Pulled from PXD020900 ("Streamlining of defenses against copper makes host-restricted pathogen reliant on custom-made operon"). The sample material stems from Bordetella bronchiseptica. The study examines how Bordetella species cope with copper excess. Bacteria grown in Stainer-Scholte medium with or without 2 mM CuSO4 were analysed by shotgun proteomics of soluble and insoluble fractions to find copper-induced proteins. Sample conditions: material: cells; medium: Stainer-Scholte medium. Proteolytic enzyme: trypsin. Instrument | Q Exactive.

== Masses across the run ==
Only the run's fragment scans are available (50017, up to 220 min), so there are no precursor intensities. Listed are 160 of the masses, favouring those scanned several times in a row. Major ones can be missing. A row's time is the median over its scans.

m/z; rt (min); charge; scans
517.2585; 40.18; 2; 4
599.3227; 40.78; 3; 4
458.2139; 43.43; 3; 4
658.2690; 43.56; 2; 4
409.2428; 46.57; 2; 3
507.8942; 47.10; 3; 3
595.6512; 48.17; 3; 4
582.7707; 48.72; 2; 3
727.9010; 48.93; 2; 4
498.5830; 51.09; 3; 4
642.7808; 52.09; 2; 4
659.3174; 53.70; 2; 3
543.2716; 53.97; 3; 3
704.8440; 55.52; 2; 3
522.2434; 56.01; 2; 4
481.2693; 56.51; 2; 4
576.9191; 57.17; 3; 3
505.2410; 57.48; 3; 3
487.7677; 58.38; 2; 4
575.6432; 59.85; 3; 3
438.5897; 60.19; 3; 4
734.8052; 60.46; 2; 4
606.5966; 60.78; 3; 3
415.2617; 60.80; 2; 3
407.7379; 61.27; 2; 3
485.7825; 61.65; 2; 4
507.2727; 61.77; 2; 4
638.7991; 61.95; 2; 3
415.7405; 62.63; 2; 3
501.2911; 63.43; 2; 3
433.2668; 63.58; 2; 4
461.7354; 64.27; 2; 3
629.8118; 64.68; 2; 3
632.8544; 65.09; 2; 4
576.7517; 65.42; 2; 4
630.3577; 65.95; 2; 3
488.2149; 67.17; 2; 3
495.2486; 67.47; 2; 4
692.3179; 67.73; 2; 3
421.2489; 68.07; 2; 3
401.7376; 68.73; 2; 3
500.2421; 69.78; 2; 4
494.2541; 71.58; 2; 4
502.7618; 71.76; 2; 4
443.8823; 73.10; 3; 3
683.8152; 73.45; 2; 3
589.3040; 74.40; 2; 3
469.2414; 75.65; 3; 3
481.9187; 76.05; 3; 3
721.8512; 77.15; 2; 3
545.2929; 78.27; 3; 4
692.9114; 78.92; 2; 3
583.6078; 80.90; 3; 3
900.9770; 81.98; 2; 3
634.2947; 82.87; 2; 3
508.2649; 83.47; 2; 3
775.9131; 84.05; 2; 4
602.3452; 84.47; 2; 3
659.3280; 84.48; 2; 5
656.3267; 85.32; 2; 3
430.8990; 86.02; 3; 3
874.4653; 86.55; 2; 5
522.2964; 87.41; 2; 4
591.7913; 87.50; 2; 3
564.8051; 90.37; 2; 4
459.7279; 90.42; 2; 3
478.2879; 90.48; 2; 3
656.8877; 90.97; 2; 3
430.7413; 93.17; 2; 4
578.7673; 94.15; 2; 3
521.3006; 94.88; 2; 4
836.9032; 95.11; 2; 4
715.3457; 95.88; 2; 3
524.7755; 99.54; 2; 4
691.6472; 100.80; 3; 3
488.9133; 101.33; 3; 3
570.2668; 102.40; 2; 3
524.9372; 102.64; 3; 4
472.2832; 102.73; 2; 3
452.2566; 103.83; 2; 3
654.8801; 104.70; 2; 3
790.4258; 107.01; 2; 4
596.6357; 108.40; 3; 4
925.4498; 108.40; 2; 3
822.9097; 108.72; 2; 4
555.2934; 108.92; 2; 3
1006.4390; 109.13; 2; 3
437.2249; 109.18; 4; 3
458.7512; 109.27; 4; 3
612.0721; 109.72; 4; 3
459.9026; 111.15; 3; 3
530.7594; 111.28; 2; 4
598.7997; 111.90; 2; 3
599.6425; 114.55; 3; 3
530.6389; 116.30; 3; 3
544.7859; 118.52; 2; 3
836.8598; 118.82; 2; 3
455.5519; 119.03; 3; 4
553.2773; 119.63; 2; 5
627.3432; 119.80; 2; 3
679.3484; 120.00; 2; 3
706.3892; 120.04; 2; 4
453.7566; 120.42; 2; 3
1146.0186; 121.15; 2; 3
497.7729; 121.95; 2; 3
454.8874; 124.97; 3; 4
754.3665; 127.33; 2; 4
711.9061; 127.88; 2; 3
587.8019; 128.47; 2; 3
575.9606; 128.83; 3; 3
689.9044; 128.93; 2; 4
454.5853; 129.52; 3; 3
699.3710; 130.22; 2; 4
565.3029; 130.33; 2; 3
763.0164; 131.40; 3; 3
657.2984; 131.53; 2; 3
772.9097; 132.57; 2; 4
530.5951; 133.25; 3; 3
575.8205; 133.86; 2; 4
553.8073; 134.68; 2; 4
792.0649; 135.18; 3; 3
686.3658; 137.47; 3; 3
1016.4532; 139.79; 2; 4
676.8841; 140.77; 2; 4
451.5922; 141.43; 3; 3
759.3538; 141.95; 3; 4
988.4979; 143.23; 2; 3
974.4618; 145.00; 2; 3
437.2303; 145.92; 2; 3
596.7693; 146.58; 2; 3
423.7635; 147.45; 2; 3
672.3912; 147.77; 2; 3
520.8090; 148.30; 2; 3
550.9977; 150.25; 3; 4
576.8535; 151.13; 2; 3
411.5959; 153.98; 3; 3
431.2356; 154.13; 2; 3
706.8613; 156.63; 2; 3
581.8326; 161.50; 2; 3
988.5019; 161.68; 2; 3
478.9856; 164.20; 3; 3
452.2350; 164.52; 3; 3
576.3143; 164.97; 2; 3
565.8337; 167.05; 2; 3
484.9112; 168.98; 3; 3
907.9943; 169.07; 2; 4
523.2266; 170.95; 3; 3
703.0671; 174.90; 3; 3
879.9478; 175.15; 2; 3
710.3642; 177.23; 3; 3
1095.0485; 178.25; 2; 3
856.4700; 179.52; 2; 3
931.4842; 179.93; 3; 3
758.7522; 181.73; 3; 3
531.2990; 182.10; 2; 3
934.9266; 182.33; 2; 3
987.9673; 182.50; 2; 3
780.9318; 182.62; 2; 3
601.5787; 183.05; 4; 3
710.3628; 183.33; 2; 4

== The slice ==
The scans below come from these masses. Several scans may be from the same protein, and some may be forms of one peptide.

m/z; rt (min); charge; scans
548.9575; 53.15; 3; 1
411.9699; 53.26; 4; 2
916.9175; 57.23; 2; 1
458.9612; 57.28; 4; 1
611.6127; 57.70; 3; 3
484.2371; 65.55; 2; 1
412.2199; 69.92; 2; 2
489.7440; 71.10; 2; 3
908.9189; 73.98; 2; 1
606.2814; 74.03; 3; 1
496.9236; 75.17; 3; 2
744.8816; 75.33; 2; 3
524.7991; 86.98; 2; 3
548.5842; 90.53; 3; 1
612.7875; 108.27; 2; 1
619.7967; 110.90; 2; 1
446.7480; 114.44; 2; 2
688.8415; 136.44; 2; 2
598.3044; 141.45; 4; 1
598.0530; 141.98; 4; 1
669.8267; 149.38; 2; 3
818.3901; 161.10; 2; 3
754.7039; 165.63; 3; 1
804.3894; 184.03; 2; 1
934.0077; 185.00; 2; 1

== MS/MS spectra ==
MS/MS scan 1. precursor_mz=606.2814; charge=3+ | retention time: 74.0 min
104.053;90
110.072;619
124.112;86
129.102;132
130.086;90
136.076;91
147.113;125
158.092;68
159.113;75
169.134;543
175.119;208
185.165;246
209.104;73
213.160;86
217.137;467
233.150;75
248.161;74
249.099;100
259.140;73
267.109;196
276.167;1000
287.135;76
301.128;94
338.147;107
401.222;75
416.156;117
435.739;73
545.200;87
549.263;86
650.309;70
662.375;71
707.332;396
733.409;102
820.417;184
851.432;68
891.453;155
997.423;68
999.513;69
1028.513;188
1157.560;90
Matches:
#1 IMDYHEHAIGTGTDTR (confidence 99%)
Peak labels:
y1: 175.119
y2: 276.167
y5: 549.263
y6: 650.309
y7: 707.332
y8: 820.417
y9: 891.453
y10: 1028.513
y11: 1157.560
b8: 997.423
y1-NH3: 158.092
y2-NH3: 259.140
a2: 217.137
internal HA: 209.104
internal HE-H2O: 249.099
internal HE: 267.109
internal YH: 301.128
internal EHA: 338.147
internal DYH: 416.156
internal DYHE: 545.200
M immonium: 104.053
H immonium: 110.072
Y immonium: 136.076
Likely co-fragmented peptide: VIEHAVSDLTK/2 at m/z 606.34, with y1 147.113, b2 213.160, y2 248.161, y6 662.375, y7 733.409, b8 851.432, y9 999.513

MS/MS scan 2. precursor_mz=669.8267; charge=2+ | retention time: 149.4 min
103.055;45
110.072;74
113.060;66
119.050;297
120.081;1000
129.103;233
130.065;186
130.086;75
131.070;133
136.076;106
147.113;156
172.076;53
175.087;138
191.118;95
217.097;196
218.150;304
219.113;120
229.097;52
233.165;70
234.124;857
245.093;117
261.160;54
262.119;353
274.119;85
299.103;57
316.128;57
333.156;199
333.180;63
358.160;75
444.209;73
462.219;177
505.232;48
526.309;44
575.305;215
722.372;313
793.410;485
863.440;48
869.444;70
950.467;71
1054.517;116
Matches:
#1 HRIDGDPSAGEGK (confidence 40%)
Peak labels:
y1: 147.113
y3: 333.180
y1-H2O: 129.103
y1-NH3: 130.086
y5-NH3: 444.209
H immonium: 110.072

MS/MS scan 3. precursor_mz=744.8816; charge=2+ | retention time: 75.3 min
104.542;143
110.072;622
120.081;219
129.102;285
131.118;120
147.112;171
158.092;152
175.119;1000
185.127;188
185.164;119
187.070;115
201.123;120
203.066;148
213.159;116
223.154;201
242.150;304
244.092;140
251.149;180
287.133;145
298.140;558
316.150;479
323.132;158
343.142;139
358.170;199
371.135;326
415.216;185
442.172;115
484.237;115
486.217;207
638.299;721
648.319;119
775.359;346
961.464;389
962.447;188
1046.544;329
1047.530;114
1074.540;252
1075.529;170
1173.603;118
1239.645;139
Matches:
#1 DSIVLSVHPHNDR (confidence 99%)
Peak labels:
y1: 175.119
y5: 638.299
y6: 775.359
y8: 961.464
y9: 1074.540
y10: 1173.603
b2: 203.066
b3: 316.150
b4: 415.216
y1-NH3: 158.092
b3-H2O: 298.140
internal IV-CO: 185.164
internal SI: 201.123
internal IV: 213.159
internal HPHN: 486.217
H immonium: 110.072

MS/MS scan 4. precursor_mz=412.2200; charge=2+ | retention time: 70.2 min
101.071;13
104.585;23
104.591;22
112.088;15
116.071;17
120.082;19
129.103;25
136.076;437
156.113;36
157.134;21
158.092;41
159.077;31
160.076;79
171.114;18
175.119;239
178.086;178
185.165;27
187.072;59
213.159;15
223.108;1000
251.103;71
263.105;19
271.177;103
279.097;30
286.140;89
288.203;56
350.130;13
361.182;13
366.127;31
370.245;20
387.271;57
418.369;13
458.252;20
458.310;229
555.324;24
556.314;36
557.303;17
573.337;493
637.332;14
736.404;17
Matches:
#1 SYDAVIR (confidence 99%)
Peak labels:
y1: 175.119
y2: 288.203
y3: 387.271
y4: 458.310
y5: 573.337
y6: 736.404
b2: 251.103
b3: 366.127
y1-NH3: 158.092
y2-NH3: 271.177
y3-NH3: 370.245
y5-H2O: 555.324
y5-NH3: 556.314
a2: 223.108
internal DA-CO: 159.077
internal AV: 171.114
internal VI-CO: 185.165
internal DA: 187.072
internal VI: 213.159
internal YD: 279.097
internal DAV: 286.140
R-NH3 immonium: 112.088
Y immonium: 136.076

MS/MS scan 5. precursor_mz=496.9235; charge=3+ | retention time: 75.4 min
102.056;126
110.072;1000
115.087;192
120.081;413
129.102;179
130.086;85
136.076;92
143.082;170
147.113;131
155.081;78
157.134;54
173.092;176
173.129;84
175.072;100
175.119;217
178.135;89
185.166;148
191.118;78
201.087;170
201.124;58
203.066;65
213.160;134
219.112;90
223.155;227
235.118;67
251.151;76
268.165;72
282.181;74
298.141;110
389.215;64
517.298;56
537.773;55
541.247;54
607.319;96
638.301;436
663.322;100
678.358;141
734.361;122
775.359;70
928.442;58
The same neutral mass as scan 3, in a different charge state and at about the same time. Recurring here: that scan's b2, y1, y5 and y6.
Matches:
#1 DSIVLSVHPHNDR (confidence 99%)
Peak labels:
y1: 175.119
y4: 541.247
y5: 638.301
y6: 775.359
y9 2+: 537.773
b2: 203.066
y12-H2O 2+: 678.358
b3-H2O: 298.141
a2: 175.072
H immonium: 110.072

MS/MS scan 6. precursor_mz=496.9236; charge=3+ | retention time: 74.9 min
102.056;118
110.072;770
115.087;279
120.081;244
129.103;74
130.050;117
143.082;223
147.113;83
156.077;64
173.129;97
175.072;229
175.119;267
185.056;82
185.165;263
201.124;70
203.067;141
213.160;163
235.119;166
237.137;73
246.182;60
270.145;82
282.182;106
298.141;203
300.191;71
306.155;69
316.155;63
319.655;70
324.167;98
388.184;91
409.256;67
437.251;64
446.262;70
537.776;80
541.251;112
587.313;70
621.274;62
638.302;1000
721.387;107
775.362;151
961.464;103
Same precursor as scan 5. The peaks in common include scan 5's b2, y1, y4, y5, y6 and y9 2+.
Matches:
#1 DSIVLSVHPHNDR (confidence 99%)
Peak labels:
y1: 175.119
y4: 541.251
y5: 638.302
y5 2+: 319.655
y6: 775.362
y6 2+: 388.184
y8: 961.464
y9 2+: 537.776
y10 2+: 587.313
b2: 203.067
b3: 316.155
y5-NH3: 621.274
b2-H2O: 185.056
b3-H2O: 298.141
a2: 175.072
internal SI-CO: 173.129
internal IV-CO: 185.165
internal SI: 201.124
internal IV: 213.160
internal HP: 235.119
internal VH: 237.137
internal SIV-H2O: 282.182
internal SIV: 300.191
internal SVH-H2O: 306.155
internal SVH: 324.167
internal LSVH: 437.251
H immonium: 110.072

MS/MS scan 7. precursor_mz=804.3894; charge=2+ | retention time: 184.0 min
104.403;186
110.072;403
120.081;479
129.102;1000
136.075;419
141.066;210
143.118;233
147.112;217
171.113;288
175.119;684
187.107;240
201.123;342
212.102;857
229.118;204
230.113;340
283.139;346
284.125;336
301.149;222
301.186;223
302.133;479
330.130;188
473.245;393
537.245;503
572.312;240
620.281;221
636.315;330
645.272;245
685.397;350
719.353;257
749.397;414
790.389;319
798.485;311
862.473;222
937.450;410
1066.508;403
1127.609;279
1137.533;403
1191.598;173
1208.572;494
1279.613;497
Matches:
#1 GTAVAAAEFAVMAGADR (confidence 90%)
Peak labels:
y1: 175.119
y6: 620.281
y7: 719.353
y8: 790.389
y9: 937.450
y10: 1066.508
y11: 1137.533
y12: 1208.572
y13: 1279.613
b3: 230.113
b2-H2O: 141.066
b3-H2O: 212.102
F immonium: 120.081
Likely co-fragmented peptide: VSDIDDVILVGGM(ox)TR/2 at m/z 803.41, with b2 187.107, b3 302.133, y5 537.245, y6 636.315, b6 645.272, y7 749.397, y11 1191.598

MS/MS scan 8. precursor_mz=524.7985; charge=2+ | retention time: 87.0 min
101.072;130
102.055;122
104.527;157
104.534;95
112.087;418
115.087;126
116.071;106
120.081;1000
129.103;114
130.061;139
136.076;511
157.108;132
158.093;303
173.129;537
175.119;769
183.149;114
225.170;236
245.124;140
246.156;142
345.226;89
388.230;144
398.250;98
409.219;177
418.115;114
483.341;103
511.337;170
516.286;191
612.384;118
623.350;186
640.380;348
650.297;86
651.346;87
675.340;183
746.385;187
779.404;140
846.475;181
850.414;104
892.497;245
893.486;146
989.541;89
Matches:
#1 RLQIEFSR (confidence 99%)
Peak labels:
y1: 175.119
y3: 409.219
y5: 651.346
y6: 779.404
y7: 892.497
b3: 398.250
b4: 511.337
b5: 640.380
y1-H2O: 157.108
y1-NH3: 158.093
y2-NH3: 245.124
b5-NH3: 623.350
a4: 483.341
a5: 612.384
parent-NH3 2+: 516.286
Q immonium: 101.072
E immonium: 102.055
R-NH3 immonium: 112.087
F immonium: 120.081

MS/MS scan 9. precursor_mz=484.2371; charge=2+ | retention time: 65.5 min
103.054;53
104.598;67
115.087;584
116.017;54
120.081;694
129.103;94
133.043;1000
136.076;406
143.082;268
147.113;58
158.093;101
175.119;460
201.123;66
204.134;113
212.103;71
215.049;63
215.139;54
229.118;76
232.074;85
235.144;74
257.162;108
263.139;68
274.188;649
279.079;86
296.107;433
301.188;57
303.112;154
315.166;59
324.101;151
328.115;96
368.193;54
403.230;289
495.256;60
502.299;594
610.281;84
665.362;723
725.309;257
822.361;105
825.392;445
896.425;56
Matches:
#1 AAC(cam)YVEVR (confidence 99%)
Peak labels:
y1: 175.119
y2: 274.188
y3: 403.230
y4: 502.299
y5: 665.362
y6: 825.392
y7: 896.425
b2: 143.082
b3: 303.112
y1-NH3: 158.093
y2-NH3: 257.162
a2: 115.087
internal VE-CO: 201.123
internal VE: 229.118
internal AC(cam): 232.074
internal YV-CO: 235.144
internal YV: 263.139
internal C(cam)Y-CO: 296.107
internal C(cam)Y: 324.101
C(cam) immonium: 133.043
Y immonium: 136.076
Likely co-fragmented peptide: FPDDYQGK/2 at m/z 485.22, with y1 147.113, y2 204.134, y4 495.256, y5 610.281, y6 725.309, y7 822.361

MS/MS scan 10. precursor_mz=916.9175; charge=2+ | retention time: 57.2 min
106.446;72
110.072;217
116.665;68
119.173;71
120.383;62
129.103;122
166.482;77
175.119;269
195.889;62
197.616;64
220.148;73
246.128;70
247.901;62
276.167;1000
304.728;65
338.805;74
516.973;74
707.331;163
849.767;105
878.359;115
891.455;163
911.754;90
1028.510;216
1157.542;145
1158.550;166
Compared with scan 1, the neutral mass is about 16.00 Da heavier. Shared peaks include scan 1's y1, y2, y7, y9, y10 and y11.
Matches:
#1 IM(ox)DYHEHAIGTGTDTR (confidence 90%)
Peak labels:
y1: 175.119
y2: 276.167
y7: 707.331
y9: 891.455
y10: 1028.510
y11: 1157.542
H immonium: 110.072
y11 M+1: 1158.550

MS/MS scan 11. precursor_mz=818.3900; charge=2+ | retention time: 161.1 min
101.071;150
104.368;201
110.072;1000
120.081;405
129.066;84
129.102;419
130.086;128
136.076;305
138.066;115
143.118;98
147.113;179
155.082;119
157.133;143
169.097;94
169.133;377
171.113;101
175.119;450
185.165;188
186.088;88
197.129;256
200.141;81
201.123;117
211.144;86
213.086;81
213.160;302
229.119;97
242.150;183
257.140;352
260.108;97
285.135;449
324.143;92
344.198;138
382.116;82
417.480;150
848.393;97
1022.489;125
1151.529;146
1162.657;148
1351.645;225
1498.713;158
Matches:
#1 HFSIEAELSFNGER (confidence 90%)
Peak labels:
y1: 175.119
y9: 1022.489
y10: 1151.529
y12: 1351.645
y13: 1498.713
b2: 285.135
a2: 257.140
internal SI: 201.123
H immonium: 110.072
F immonium: 120.081

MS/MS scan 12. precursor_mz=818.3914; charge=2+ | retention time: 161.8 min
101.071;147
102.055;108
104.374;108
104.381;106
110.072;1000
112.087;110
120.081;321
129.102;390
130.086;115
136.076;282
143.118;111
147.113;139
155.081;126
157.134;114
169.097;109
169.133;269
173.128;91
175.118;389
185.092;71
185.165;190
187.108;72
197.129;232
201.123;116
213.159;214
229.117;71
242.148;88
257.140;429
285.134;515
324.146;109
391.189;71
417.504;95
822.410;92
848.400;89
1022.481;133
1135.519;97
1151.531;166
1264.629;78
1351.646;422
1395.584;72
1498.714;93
Same precursor as scan 11. The peaks in common include scan 11's b2, y1, y9, y10, y12 and y13.
Matches:
#1 HFSIEAELSFNGER (confidence 99%)
Peak labels:
y1: 175.118
y7: 822.410
y9: 1022.481
y10: 1151.531
y12: 1351.646
y13: 1498.714
b2: 285.134
a2: 257.140
internal SI-CO: 173.128
internal SI: 201.123
E immonium: 102.055
H immonium: 110.072
R-NH3 immonium: 112.087
F immonium: 120.081

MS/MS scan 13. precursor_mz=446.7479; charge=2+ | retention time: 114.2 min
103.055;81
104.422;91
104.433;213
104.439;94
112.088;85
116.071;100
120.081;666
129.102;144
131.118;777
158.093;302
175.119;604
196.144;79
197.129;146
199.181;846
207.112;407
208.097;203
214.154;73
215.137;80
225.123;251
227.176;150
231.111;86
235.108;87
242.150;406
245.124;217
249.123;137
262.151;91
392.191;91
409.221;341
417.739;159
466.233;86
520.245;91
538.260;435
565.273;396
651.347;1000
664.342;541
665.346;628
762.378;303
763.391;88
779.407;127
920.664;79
Against scan 8, this peptide measures about 156.10 Da lighter. The peaks in common include that scan's y1, y3, y5 and y6. Moved by the same mass: scan 8's b3 to 242.150 (b2 here).
Matches:
#1 LQIEFSR (confidence 99%)
Peak labels:
y1: 175.119
y2: 262.151
y3: 409.221
y4: 538.260
y5: 651.347
y6: 779.407
b2: 242.150
y1-NH3: 158.093
y2-NH3: 245.124
y3-NH3: 392.191
y4-H2O: 520.245
y6-NH3: 762.378
b2-NH3: 225.123
a2: 214.154
internal FS-CO: 207.112
internal FS: 235.108
R-NH3 immonium: 112.088
F immonium: 120.081

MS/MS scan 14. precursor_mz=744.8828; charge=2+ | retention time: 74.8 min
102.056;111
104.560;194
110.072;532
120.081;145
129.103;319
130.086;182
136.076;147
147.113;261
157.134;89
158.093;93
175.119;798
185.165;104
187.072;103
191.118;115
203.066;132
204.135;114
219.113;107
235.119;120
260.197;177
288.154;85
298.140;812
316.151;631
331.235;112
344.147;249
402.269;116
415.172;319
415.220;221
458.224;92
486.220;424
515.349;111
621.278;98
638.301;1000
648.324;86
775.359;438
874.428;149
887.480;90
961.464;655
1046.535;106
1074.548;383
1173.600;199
The same neutral mass as scan 6, in a different charge state and at about the same time. Shared peaks include scan 6's b2, b3, y1, y5, y6 and y8.
Matches:
#1 DSIVLSVHPHNDR (confidence 99%)
Peak labels:
y1: 175.119
y5: 638.301
y6: 775.359
y7: 874.428
y8: 961.464
y9: 1074.548
y10: 1173.600
b2: 203.066
b3: 316.151
b4: 415.220
y1-NH3: 158.093
y5-NH3: 621.278
b3-H2O: 298.140
a3: 288.154
internal HP: 235.119
internal HPHN: 486.220
H immonium: 110.072

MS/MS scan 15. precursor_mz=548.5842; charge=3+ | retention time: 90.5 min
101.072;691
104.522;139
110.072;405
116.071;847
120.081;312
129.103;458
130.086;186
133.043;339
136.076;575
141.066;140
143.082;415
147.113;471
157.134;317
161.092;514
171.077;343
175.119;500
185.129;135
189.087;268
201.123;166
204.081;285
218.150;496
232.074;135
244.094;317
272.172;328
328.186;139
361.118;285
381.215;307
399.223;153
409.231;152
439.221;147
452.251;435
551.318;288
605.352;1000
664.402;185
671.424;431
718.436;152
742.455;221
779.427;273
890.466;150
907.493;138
Matches:
#1 C(cam)AEYC(cam)NQLPVHPR (confidence 99%)
Peak labels:
y1: 175.119
y2: 272.172
y3: 409.231
y5: 605.352
y6: 718.436
b2: 232.074
b3: 361.118
a1: 133.043
a2: 204.081
Q immonium: 101.072
H immonium: 110.072
Y immonium: 136.076

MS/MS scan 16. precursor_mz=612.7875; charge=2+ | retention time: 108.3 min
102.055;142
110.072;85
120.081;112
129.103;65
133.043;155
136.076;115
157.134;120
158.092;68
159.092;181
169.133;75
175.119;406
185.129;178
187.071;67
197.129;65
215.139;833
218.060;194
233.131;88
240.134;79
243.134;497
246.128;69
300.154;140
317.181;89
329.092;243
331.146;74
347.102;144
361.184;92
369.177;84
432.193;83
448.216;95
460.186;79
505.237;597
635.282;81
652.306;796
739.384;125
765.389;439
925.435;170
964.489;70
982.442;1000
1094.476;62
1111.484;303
Matches:
#1 IEGC(cam)LFGSGER (confidence 99%)
Peak labels:
y1: 175.119
y3: 361.184
y4: 448.216
y5: 505.237
y6: 652.306
y7: 765.389
y9: 982.442
y10: 1111.484
b2: 243.134
b3: 300.154
b4: 460.186
y1-NH3: 158.092
y6-NH3: 635.282
a2: 215.139
a4: 432.193
internal EG: 187.071
internal GC(cam): 218.060
internal EGC(cam)-H2O: 329.092
internal GC(cam)L: 331.146
internal EGC(cam): 347.102
E immonium: 102.055
F immonium: 120.081
C(cam) immonium: 133.043

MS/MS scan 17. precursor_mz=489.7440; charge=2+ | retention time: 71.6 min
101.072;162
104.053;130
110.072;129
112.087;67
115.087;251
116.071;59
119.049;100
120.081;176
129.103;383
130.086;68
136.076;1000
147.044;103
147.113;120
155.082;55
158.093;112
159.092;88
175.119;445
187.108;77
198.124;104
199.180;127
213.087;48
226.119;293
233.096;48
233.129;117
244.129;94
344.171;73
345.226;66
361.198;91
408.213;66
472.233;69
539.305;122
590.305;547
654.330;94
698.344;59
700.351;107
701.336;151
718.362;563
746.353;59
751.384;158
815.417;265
Matches:
#1 YPQTQWR (confidence 99%)
Peak labels:
y1: 175.119
y2: 361.198
y4: 590.305
y5: 718.362
y6: 815.417
y6 2+: 408.213
y1-NH3: 158.093
y2-NH3: 344.171
y3-NH3: 472.233
y5-H2O: 700.351
y5-NH3: 701.336
a2: 233.129
internal PQ-CO: 198.124
internal PQ: 226.119
Q immonium: 101.072
R-NH3 immonium: 112.087
Y immonium: 136.076
W immonium: 159.092

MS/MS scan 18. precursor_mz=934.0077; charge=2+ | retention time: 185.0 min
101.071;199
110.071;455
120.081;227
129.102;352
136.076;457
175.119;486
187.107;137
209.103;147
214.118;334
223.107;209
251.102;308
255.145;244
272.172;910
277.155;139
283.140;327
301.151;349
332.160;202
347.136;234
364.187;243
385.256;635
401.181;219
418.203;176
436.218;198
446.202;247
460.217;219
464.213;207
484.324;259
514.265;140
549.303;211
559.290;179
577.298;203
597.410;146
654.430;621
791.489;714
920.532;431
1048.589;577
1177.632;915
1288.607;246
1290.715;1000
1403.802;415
Matches:
#1 GGVSYLLEQEHGLVLPR (confidence 99%)
Peak labels:
y1: 175.119
y2: 272.172
y3: 385.256
y4: 484.324
y5: 597.410
y6: 654.430
y7: 791.489
y8: 920.532
y9: 1048.589
y10: 1177.632
y11: 1290.715
y12: 1403.802
b3: 214.118
b4: 301.151
b5: 464.213
b6: 577.298
y2-NH3: 255.145
b4-H2O: 283.140
b5-H2O: 446.202
b6-H2O: 559.290
a5: 436.218
a6: 549.303
internal VS: 187.107
internal SY-CO: 223.107
internal SY: 251.102
internal YL: 277.155
internal SYL: 364.187
Q immonium: 101.071
H immonium: 110.071
Y immonium: 136.076

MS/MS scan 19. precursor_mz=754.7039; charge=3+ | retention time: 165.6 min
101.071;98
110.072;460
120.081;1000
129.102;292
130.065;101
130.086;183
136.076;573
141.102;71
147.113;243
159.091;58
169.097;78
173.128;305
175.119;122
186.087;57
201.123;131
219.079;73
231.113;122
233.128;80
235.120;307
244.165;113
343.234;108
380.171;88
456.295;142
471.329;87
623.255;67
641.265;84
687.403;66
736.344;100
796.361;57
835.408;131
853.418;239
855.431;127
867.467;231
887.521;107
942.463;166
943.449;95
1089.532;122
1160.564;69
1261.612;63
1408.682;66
Matches:
#1 HPYAGDLVFTAFSGSHQDAIK picked at isotope +1 (confidence 90%)
Peak labels:
y1: 147.113
y8: 855.431
y9: 942.463
y10: 1089.532
y11: 1160.564
y12: 1261.612
y13: 1408.682
b2: 235.120
b6: 641.265
b8: 853.418
y1-H2O: 129.102
y1-NH3: 130.086
b3-H2O: 380.171
b6-H2O: 623.255
b7-H2O: 736.344
b8-H2O: 835.408
Q immonium: 101.071
H immonium: 110.072
F immonium: 120.081
Y immonium: 136.076

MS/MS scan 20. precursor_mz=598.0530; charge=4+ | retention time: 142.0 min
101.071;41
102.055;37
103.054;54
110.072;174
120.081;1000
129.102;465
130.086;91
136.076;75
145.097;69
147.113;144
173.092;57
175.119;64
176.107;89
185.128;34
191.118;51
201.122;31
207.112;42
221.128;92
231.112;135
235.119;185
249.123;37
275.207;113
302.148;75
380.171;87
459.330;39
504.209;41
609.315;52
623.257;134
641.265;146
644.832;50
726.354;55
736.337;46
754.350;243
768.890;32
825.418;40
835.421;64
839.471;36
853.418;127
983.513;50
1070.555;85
Matches:
#1 HPYAGDLVFTAFSGSHQDAIKK (confidence 99%)
Peak labels:
y1: 147.113
y2: 275.207
y4: 459.330
y7: 839.471
y10: 1070.555
y11 2+: 609.315
y12 2+: 644.832
y14 2+: 768.890
b2: 235.119
b6: 641.265
b7: 754.350
b8: 853.418
y1-H2O: 129.102
y1-NH3: 130.086
b3-H2O: 380.171
b6-H2O: 623.257
b7-H2O: 736.337
a7: 726.354
a8: 825.418
internal TA-CO: 145.097
internal TA: 173.092
internal AI: 185.128
internal FT-CO: 221.128
internal FT-H2O: 231.112
internal FT: 249.123
internal PYAGD: 504.209
Q immonium: 101.071
H immonium: 110.072
F immonium: 120.081
Y immonium: 136.076

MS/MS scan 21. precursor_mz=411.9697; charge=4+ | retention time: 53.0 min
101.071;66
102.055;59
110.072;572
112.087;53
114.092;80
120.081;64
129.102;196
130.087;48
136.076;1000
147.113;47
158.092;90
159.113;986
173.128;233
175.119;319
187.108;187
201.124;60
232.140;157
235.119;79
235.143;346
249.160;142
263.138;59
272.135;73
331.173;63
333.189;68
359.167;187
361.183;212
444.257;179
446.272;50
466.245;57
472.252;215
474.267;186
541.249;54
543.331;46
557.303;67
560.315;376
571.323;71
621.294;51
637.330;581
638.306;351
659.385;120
Against scan 14, this peptide measures about 156.10 Da heavier. Recurring here: scan 14's y1 and y5. Moved by the same mass: that scan's b2 to 359.167 (b3 here), b3 to 472.252 (b4 here), b4 to 571.323 (b5 here).
Matches:
#1 RDSIVLSVHPHNDR (confidence 99%)
Peak labels:
y1: 175.119
y4: 541.249
y5: 638.306
b2: 272.135
b3: 359.167
b4: 472.252
b5: 571.323
y1-NH3: 158.092
a3: 331.173
a4: 444.257
H immonium: 110.072
R-NH3 immonium: 112.087

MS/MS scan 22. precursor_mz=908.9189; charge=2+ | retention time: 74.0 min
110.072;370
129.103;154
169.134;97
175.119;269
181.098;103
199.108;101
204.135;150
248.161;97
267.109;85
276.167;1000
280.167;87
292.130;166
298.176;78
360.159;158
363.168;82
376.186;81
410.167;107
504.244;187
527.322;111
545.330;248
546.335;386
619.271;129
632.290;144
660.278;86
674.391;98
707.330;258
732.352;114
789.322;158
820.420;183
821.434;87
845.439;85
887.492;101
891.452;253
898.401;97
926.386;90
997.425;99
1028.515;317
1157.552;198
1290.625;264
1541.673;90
Same neutral mass as scan 1, at another charge and at about the same time. Shared peaks include scan 1's b8, y1, y2, y7, y8, y9, y10 and y11.
Matches:
#1 IMDYHEHAIGTGTDTR (confidence 99%)
Peak labels:
y1: 175.119
y2: 276.167
y7: 707.330
y8: 820.420
y9: 891.452
y10: 1028.515
y11: 1157.552
b3: 360.159
b5: 660.278
b6: 789.322
b7: 926.386
b8: 997.425
b14: 1541.673
y6-H2O: 632.290
internal HE: 267.109
H immonium: 110.072

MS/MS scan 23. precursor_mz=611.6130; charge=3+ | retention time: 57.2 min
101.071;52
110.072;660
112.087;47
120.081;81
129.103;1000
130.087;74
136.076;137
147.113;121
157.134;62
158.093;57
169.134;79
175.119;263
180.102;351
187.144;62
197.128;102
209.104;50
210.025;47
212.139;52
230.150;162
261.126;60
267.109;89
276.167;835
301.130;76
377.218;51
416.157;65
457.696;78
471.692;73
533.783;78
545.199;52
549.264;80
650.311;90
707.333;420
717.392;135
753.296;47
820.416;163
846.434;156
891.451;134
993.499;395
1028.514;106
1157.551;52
Same neutral mass as scan 10, in a different charge state and at about the same time. Shared peaks include that scan's y1, y2, y7, y9, y10 and y11.
Matches:
#1 IM(ox)DYHEHAIGTGTDTR (confidence 99%)
Peak labels:
y1: 175.119
y2: 276.167
y5: 549.264
y6: 650.311
y7: 707.333
y8: 820.416
y9: 891.451
y10: 1028.514
y11: 1157.551
b2: 261.126
b7 2+: 471.692
y1-NH3: 158.093
b2-CH4SO: 197.128
internal HA: 209.104
internal HE: 267.109
internal YH: 301.130
internal DYH: 416.157
internal DYHE: 545.199
H immonium: 110.072
R-NH3 immonium: 112.087
Y immonium: 136.076
Likely co-fragmented peptide: TKFETEQALR/2 at m/z 611.82, with b2 230.150, b3 377.218, y6 717.392, y7 846.434, y8 993.499

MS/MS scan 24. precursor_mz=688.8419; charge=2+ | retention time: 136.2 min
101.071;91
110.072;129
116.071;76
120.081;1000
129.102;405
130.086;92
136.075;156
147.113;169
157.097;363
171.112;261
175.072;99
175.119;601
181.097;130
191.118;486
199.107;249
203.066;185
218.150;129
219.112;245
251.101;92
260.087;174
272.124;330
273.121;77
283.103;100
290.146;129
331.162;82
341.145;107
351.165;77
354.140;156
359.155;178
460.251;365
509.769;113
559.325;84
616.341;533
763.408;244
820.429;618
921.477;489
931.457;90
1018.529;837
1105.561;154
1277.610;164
Matches:
#1 VGDSPTGFGVGIDR (confidence 99%)
Peak labels:
y1: 175.119
y2: 290.146
y4: 460.251
y6: 616.341
y7: 763.408
y8: 820.429
y9: 921.477
y10: 1018.529
y10 2+: 509.769
y11: 1105.561
y13: 1277.610
b2: 157.097
b3: 272.124
b4: 359.155
y2-NH3: 273.121
b4-H2O: 341.145
a2: 129.102
a4: 331.162
internal GI: 171.112
internal DS-CO: 175.072
internal PT-H2O: 181.097
internal PT: 199.107
internal DS: 203.066
internal GDS: 260.087
F immonium: 120.081

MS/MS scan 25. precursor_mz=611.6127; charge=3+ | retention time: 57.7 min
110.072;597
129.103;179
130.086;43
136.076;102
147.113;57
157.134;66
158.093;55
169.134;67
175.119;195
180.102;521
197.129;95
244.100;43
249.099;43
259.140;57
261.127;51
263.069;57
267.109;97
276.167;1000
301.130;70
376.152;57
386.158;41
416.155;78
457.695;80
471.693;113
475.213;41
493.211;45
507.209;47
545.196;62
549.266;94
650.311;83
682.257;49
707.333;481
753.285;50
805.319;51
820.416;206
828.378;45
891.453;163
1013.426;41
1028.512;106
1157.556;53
The same precursor as scan 23. Shared peaks include scan 23's y2, y5, y6, y7, y8, y9, y10 and y11.
Matches:
#1 IM(ox)DYHEHAIGTGTDTR (confidence 99%)
Peak labels:
y1: 175.119
y2: 276.167
y5: 549.266
y6: 650.311
y7: 707.333
y8: 820.416
y9: 891.453
y10: 1028.512
y11: 1157.556
b2: 261.127
b3: 376.152
b6: 805.319
b7 2+: 471.693
b8 2+: 507.209
y1-NH3: 158.093
y2-NH3: 259.140
y4-NH3: 475.213
b2-CH4SO: 197.129
internal HE-H2O: 249.099
internal M(ox)D: 263.069
internal HE: 267.109
internal YH: 301.130
internal DYH: 416.155
internal DYHE: 545.196
H immonium: 110.072
Y immonium: 136.076

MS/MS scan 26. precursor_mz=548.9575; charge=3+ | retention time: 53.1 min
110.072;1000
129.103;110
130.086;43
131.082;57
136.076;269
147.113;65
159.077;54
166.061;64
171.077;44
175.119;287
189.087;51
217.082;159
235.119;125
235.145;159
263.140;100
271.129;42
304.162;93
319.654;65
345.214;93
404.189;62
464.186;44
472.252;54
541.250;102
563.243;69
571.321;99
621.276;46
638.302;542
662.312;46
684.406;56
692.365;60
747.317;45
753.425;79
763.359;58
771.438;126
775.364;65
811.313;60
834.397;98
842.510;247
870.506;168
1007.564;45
Same neutral mass as scan 21, in a different charge state and at about the same time. Shared peaks include that scan's b4, b5, y1, y4 and y5.
Matches:
#1 RDSIVLSVHPHNDR (confidence 99%)
Peak labels:
y1: 175.119
y3: 404.189
y4: 541.250
y4 2+: 271.129
y5: 638.302
y5 2+: 319.654
y6: 775.364
b4: 472.252
b5: 571.321
b6: 684.406
b7: 771.438
b8: 870.506
b9: 1007.564
y5-NH3: 621.276
b7-H2O: 753.425
a8: 842.510
internal HP: 235.119
internal PHND: 464.186
H immonium: 110.072
Likely co-fragmented peptide: VYATVGSDER/2 at m/z 548.77, with b2 263.140, y2 304.162, y5 563.243, y6 662.312, y7 763.359, y8 834.397

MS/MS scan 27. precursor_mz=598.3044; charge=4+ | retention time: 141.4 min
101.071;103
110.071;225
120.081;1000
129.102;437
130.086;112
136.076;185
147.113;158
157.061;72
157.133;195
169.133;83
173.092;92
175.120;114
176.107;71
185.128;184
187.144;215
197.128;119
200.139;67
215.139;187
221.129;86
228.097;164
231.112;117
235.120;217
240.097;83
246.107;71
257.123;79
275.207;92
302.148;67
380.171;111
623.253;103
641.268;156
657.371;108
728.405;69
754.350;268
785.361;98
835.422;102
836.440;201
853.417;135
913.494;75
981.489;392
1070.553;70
Matches:
#1 HPYAGDLVFTAFSGSHQDAIKK picked at isotope +1 (confidence 90%)
Peak labels:
y1: 147.113
y2: 275.207
y10: 1070.553
b2: 235.120
b6: 641.268
b7: 754.350
b8: 853.417
y1-H2O: 129.102
y1-NH3: 130.086
b3-H2O: 380.171
b6-H2O: 623.253
internal AI-CO: 157.133
internal TA: 173.092
internal AI: 185.128
Q immonium: 101.071
H immonium: 110.071
F immonium: 120.081
Y immonium: 136.076

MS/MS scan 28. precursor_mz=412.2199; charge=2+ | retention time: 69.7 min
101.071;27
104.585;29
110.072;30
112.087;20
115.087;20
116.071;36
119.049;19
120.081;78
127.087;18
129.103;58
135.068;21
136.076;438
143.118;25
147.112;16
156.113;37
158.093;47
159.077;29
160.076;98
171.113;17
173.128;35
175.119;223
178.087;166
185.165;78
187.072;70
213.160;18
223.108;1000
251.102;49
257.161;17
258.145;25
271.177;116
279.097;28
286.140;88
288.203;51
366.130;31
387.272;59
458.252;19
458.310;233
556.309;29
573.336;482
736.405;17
Same precursor as scan 4. The peaks in common include scan 4's b2, b3, y1, y2, y3, y4, y5 and y6.
Matches:
#1 SYDAVIR (confidence 99%)
Peak labels:
y1: 175.119
y2: 288.203
y3: 387.272
y4: 458.310
y5: 573.336
y6: 736.405
b2: 251.102
b3: 366.130
y1-NH3: 158.093
y2-NH3: 271.177
y5-NH3: 556.309
a2: 223.108
internal AV-CO: 143.118
internal DA-CO: 159.077
internal AV: 171.113
internal VI-CO: 185.165
internal DA: 187.072
internal VI: 213.160
internal YD: 279.097
internal DAV: 286.140
R-NH3 immonium: 112.087
Y immonium: 136.076

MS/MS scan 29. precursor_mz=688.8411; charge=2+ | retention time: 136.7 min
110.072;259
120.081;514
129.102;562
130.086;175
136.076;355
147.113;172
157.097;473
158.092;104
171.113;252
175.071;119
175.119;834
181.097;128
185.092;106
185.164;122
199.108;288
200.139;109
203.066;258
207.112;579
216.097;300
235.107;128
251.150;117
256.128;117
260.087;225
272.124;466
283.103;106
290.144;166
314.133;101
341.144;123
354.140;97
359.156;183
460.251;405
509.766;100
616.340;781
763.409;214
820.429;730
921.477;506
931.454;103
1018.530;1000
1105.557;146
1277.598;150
The same precursor as scan 24. Shared peaks include that scan's y6, y7, y8, y9, y10, y10 2+, y11 and y13.
Matches:
#1 VGDSPTGFGVGIDR (confidence 99%)
Peak labels:
y1: 175.119
y2: 290.144
y4: 460.251
y6: 616.340
y7: 763.409
y8: 820.429
y9: 921.477
y10: 1018.530
y10 2+: 509.766
y11: 1105.557
y13: 1277.598
b2: 157.097
b3: 272.124
b4: 359.156
y1-NH3: 158.092
b4-H2O: 341.144
a2: 129.102
internal GI: 171.113
internal DS-CO: 175.071
internal PT-H2O: 181.097
internal SP: 185.092
internal PT: 199.108
internal DS: 203.066
internal PTG: 256.128
internal GDS: 260.087
F immonium: 120.081

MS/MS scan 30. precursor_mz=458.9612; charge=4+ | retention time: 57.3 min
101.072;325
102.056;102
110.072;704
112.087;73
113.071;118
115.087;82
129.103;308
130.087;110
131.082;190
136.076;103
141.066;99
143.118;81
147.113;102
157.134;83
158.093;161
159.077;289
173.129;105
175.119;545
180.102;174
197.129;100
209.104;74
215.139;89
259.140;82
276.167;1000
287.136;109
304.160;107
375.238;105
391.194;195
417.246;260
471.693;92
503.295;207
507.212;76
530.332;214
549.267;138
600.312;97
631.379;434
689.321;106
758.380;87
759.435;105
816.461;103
Same neutral mass as scan 25, at another charge and at about the same time. Recurring here: that scan's b7 2+, b8 2+, y1, y2 and y5.
Matches:
#1 IM(ox)DYHEHAIGTGTDTR (confidence 90%)
Peak labels:
y1: 175.119
y2: 276.167
y3: 391.194
y5: 549.267
b7 2+: 471.693
b8 2+: 507.212
y1-NH3: 158.093
y2-NH3: 259.140
y7-H2O: 689.321
b2-CH4SO: 197.129
internal GT-CO: 131.082
internal GT-H2O: 141.066
internal GT: 159.077
internal HA: 209.104
E immonium: 102.056
H immonium: 110.072
R-NH3 immonium: 112.087
Y immonium: 136.076
Likely co-fragmented peptide: RLEGSGASIQTVR/3 at m/z 458.59, with y3 375.238, y4 503.295, b6 600.312, b8 758.380

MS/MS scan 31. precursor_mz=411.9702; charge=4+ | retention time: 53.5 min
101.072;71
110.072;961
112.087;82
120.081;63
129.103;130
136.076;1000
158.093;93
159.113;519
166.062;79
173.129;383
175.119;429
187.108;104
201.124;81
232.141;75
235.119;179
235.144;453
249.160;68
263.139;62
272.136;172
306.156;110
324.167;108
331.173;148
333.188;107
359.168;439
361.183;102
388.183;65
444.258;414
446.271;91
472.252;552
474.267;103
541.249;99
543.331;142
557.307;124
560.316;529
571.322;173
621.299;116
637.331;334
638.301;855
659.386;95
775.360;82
Same neutral mass as scan 26, in a different charge state and at about the same time. Recurring here: scan 26's b4, b5, y1, y4, y5 and y6.
Matches:
#1 RDSIVLSVHPHNDR (confidence 99%)
Peak labels:
y1: 175.119
y4: 541.249
y5: 638.301
y6: 775.360
y6 2+: 388.183
b2: 272.136
b3: 359.168
b4: 472.252
b5: 571.322
y1-NH3: 158.093
a3: 331.173
a4: 444.258
internal SV-CO: 159.113
internal SI-CO: 173.129
internal SV: 187.108
internal SI: 201.124
internal HP: 235.119
internal SVH-H2O: 306.156
internal SVH: 324.167
H immonium: 110.072
R-NH3 immonium: 112.087

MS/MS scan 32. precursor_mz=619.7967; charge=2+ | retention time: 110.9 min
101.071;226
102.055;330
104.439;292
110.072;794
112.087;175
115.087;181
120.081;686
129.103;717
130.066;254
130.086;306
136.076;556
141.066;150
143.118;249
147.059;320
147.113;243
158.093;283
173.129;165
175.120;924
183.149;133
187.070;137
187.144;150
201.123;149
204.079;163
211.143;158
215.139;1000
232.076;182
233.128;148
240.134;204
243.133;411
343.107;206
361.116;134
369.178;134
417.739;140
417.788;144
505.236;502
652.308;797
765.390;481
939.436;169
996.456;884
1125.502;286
Relative to scan 16, the neutral mass is about 14.02 Da heavier. The peaks in common include scan 16's b2, y1, y5, y6 and y7. Moved by the same mass: scan 16's y9 to 996.456, y10 to 1125.502.
Matches:
#1 IEGC(pam)LFGSGER (confidence 90%)
Peak labels:
y1: 175.120
y5: 505.236
y6: 652.308
y7: 765.390
y8: 939.436
y9: 996.456
y10: 1125.502
b2: 243.133
y1-NH3: 158.093
a2: 215.139
internal EG: 187.070
internal GC(pam)-CO: 204.079
internal GC(pam): 232.076
internal EGC(pam)-H2O: 343.107
internal EGC(pam): 361.116
E immonium: 102.055
R-NH3 immonium: 112.087
F immonium: 120.081

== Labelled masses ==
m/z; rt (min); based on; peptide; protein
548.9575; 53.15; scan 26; RDSIVLSVHPHNDR; leuA
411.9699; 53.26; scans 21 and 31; RDSIVLSVHPHNDR; leuA
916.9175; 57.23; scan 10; IM(ox)DYHEHAIGTGTDTR; leuA
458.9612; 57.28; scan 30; IM(ox)DYHEHAIGTGTDTR; leuA
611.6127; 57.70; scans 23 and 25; IM(ox)DYHEHAIGTGTDTR; leuA
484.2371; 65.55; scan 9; AAC(cam)YVEVR; leuA
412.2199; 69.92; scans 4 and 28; SYDAVIR; leuA
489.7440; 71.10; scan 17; YPQTQWR; leuA
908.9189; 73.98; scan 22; IMDYHEHAIGTGTDTR; leuA
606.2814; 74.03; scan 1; IMDYHEHAIGTGTDTR; leuA
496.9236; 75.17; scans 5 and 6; DSIVLSVHPHNDR; leuA
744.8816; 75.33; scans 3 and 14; DSIVLSVHPHNDR; leuA
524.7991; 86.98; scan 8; RLQIEFSR; leuA
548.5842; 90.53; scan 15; C(cam)AEYC(cam)NQLPVHPR; leuA
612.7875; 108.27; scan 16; IEGC(cam)LFGSGER; leuA
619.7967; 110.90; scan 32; IEGC(pam)LFGSGER; leuA
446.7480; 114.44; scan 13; LQIEFSR; leuA
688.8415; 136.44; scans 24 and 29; VGDSPTGFGVGIDR; leuA
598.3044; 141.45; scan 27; HPYAGDLVFTAFSGSHQDAIKK picked at isotope +1; leuA
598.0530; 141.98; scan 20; HPYAGDLVFTAFSGSHQDAIKK; leuA
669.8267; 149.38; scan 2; HRIDGDPSAGEGK (only a guess); leuA, if the peptide is right
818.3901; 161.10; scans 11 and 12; HFSIEAELSFNGER; leuA
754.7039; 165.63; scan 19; HPYAGDLVFTAFSGSHQDAIK picked at isotope +1; leuA
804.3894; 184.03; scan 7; GTAVAAAEFAVMAGADR; leuA
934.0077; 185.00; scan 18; GGVSYLLEQEHGLVLPR; leuA

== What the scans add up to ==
- Scans 1, 3, 4, 5, 6, 7, 8, 9, 10, 11, 12, 13, 14, 15, 16, 17, 18, 19, 20, 21, 22, 23, 24, 25, 26, 27, 28, 29, 30, 31 and 32: 16 peptides of 2-isopropylmalate synthase (leuA, A0ABR4RF75). These scans cover residues 168-174, 239-280, 313-347, 373-379, 387-411, 462-475 and 499-536 of its 568 residues. Scan 2 may belong here too.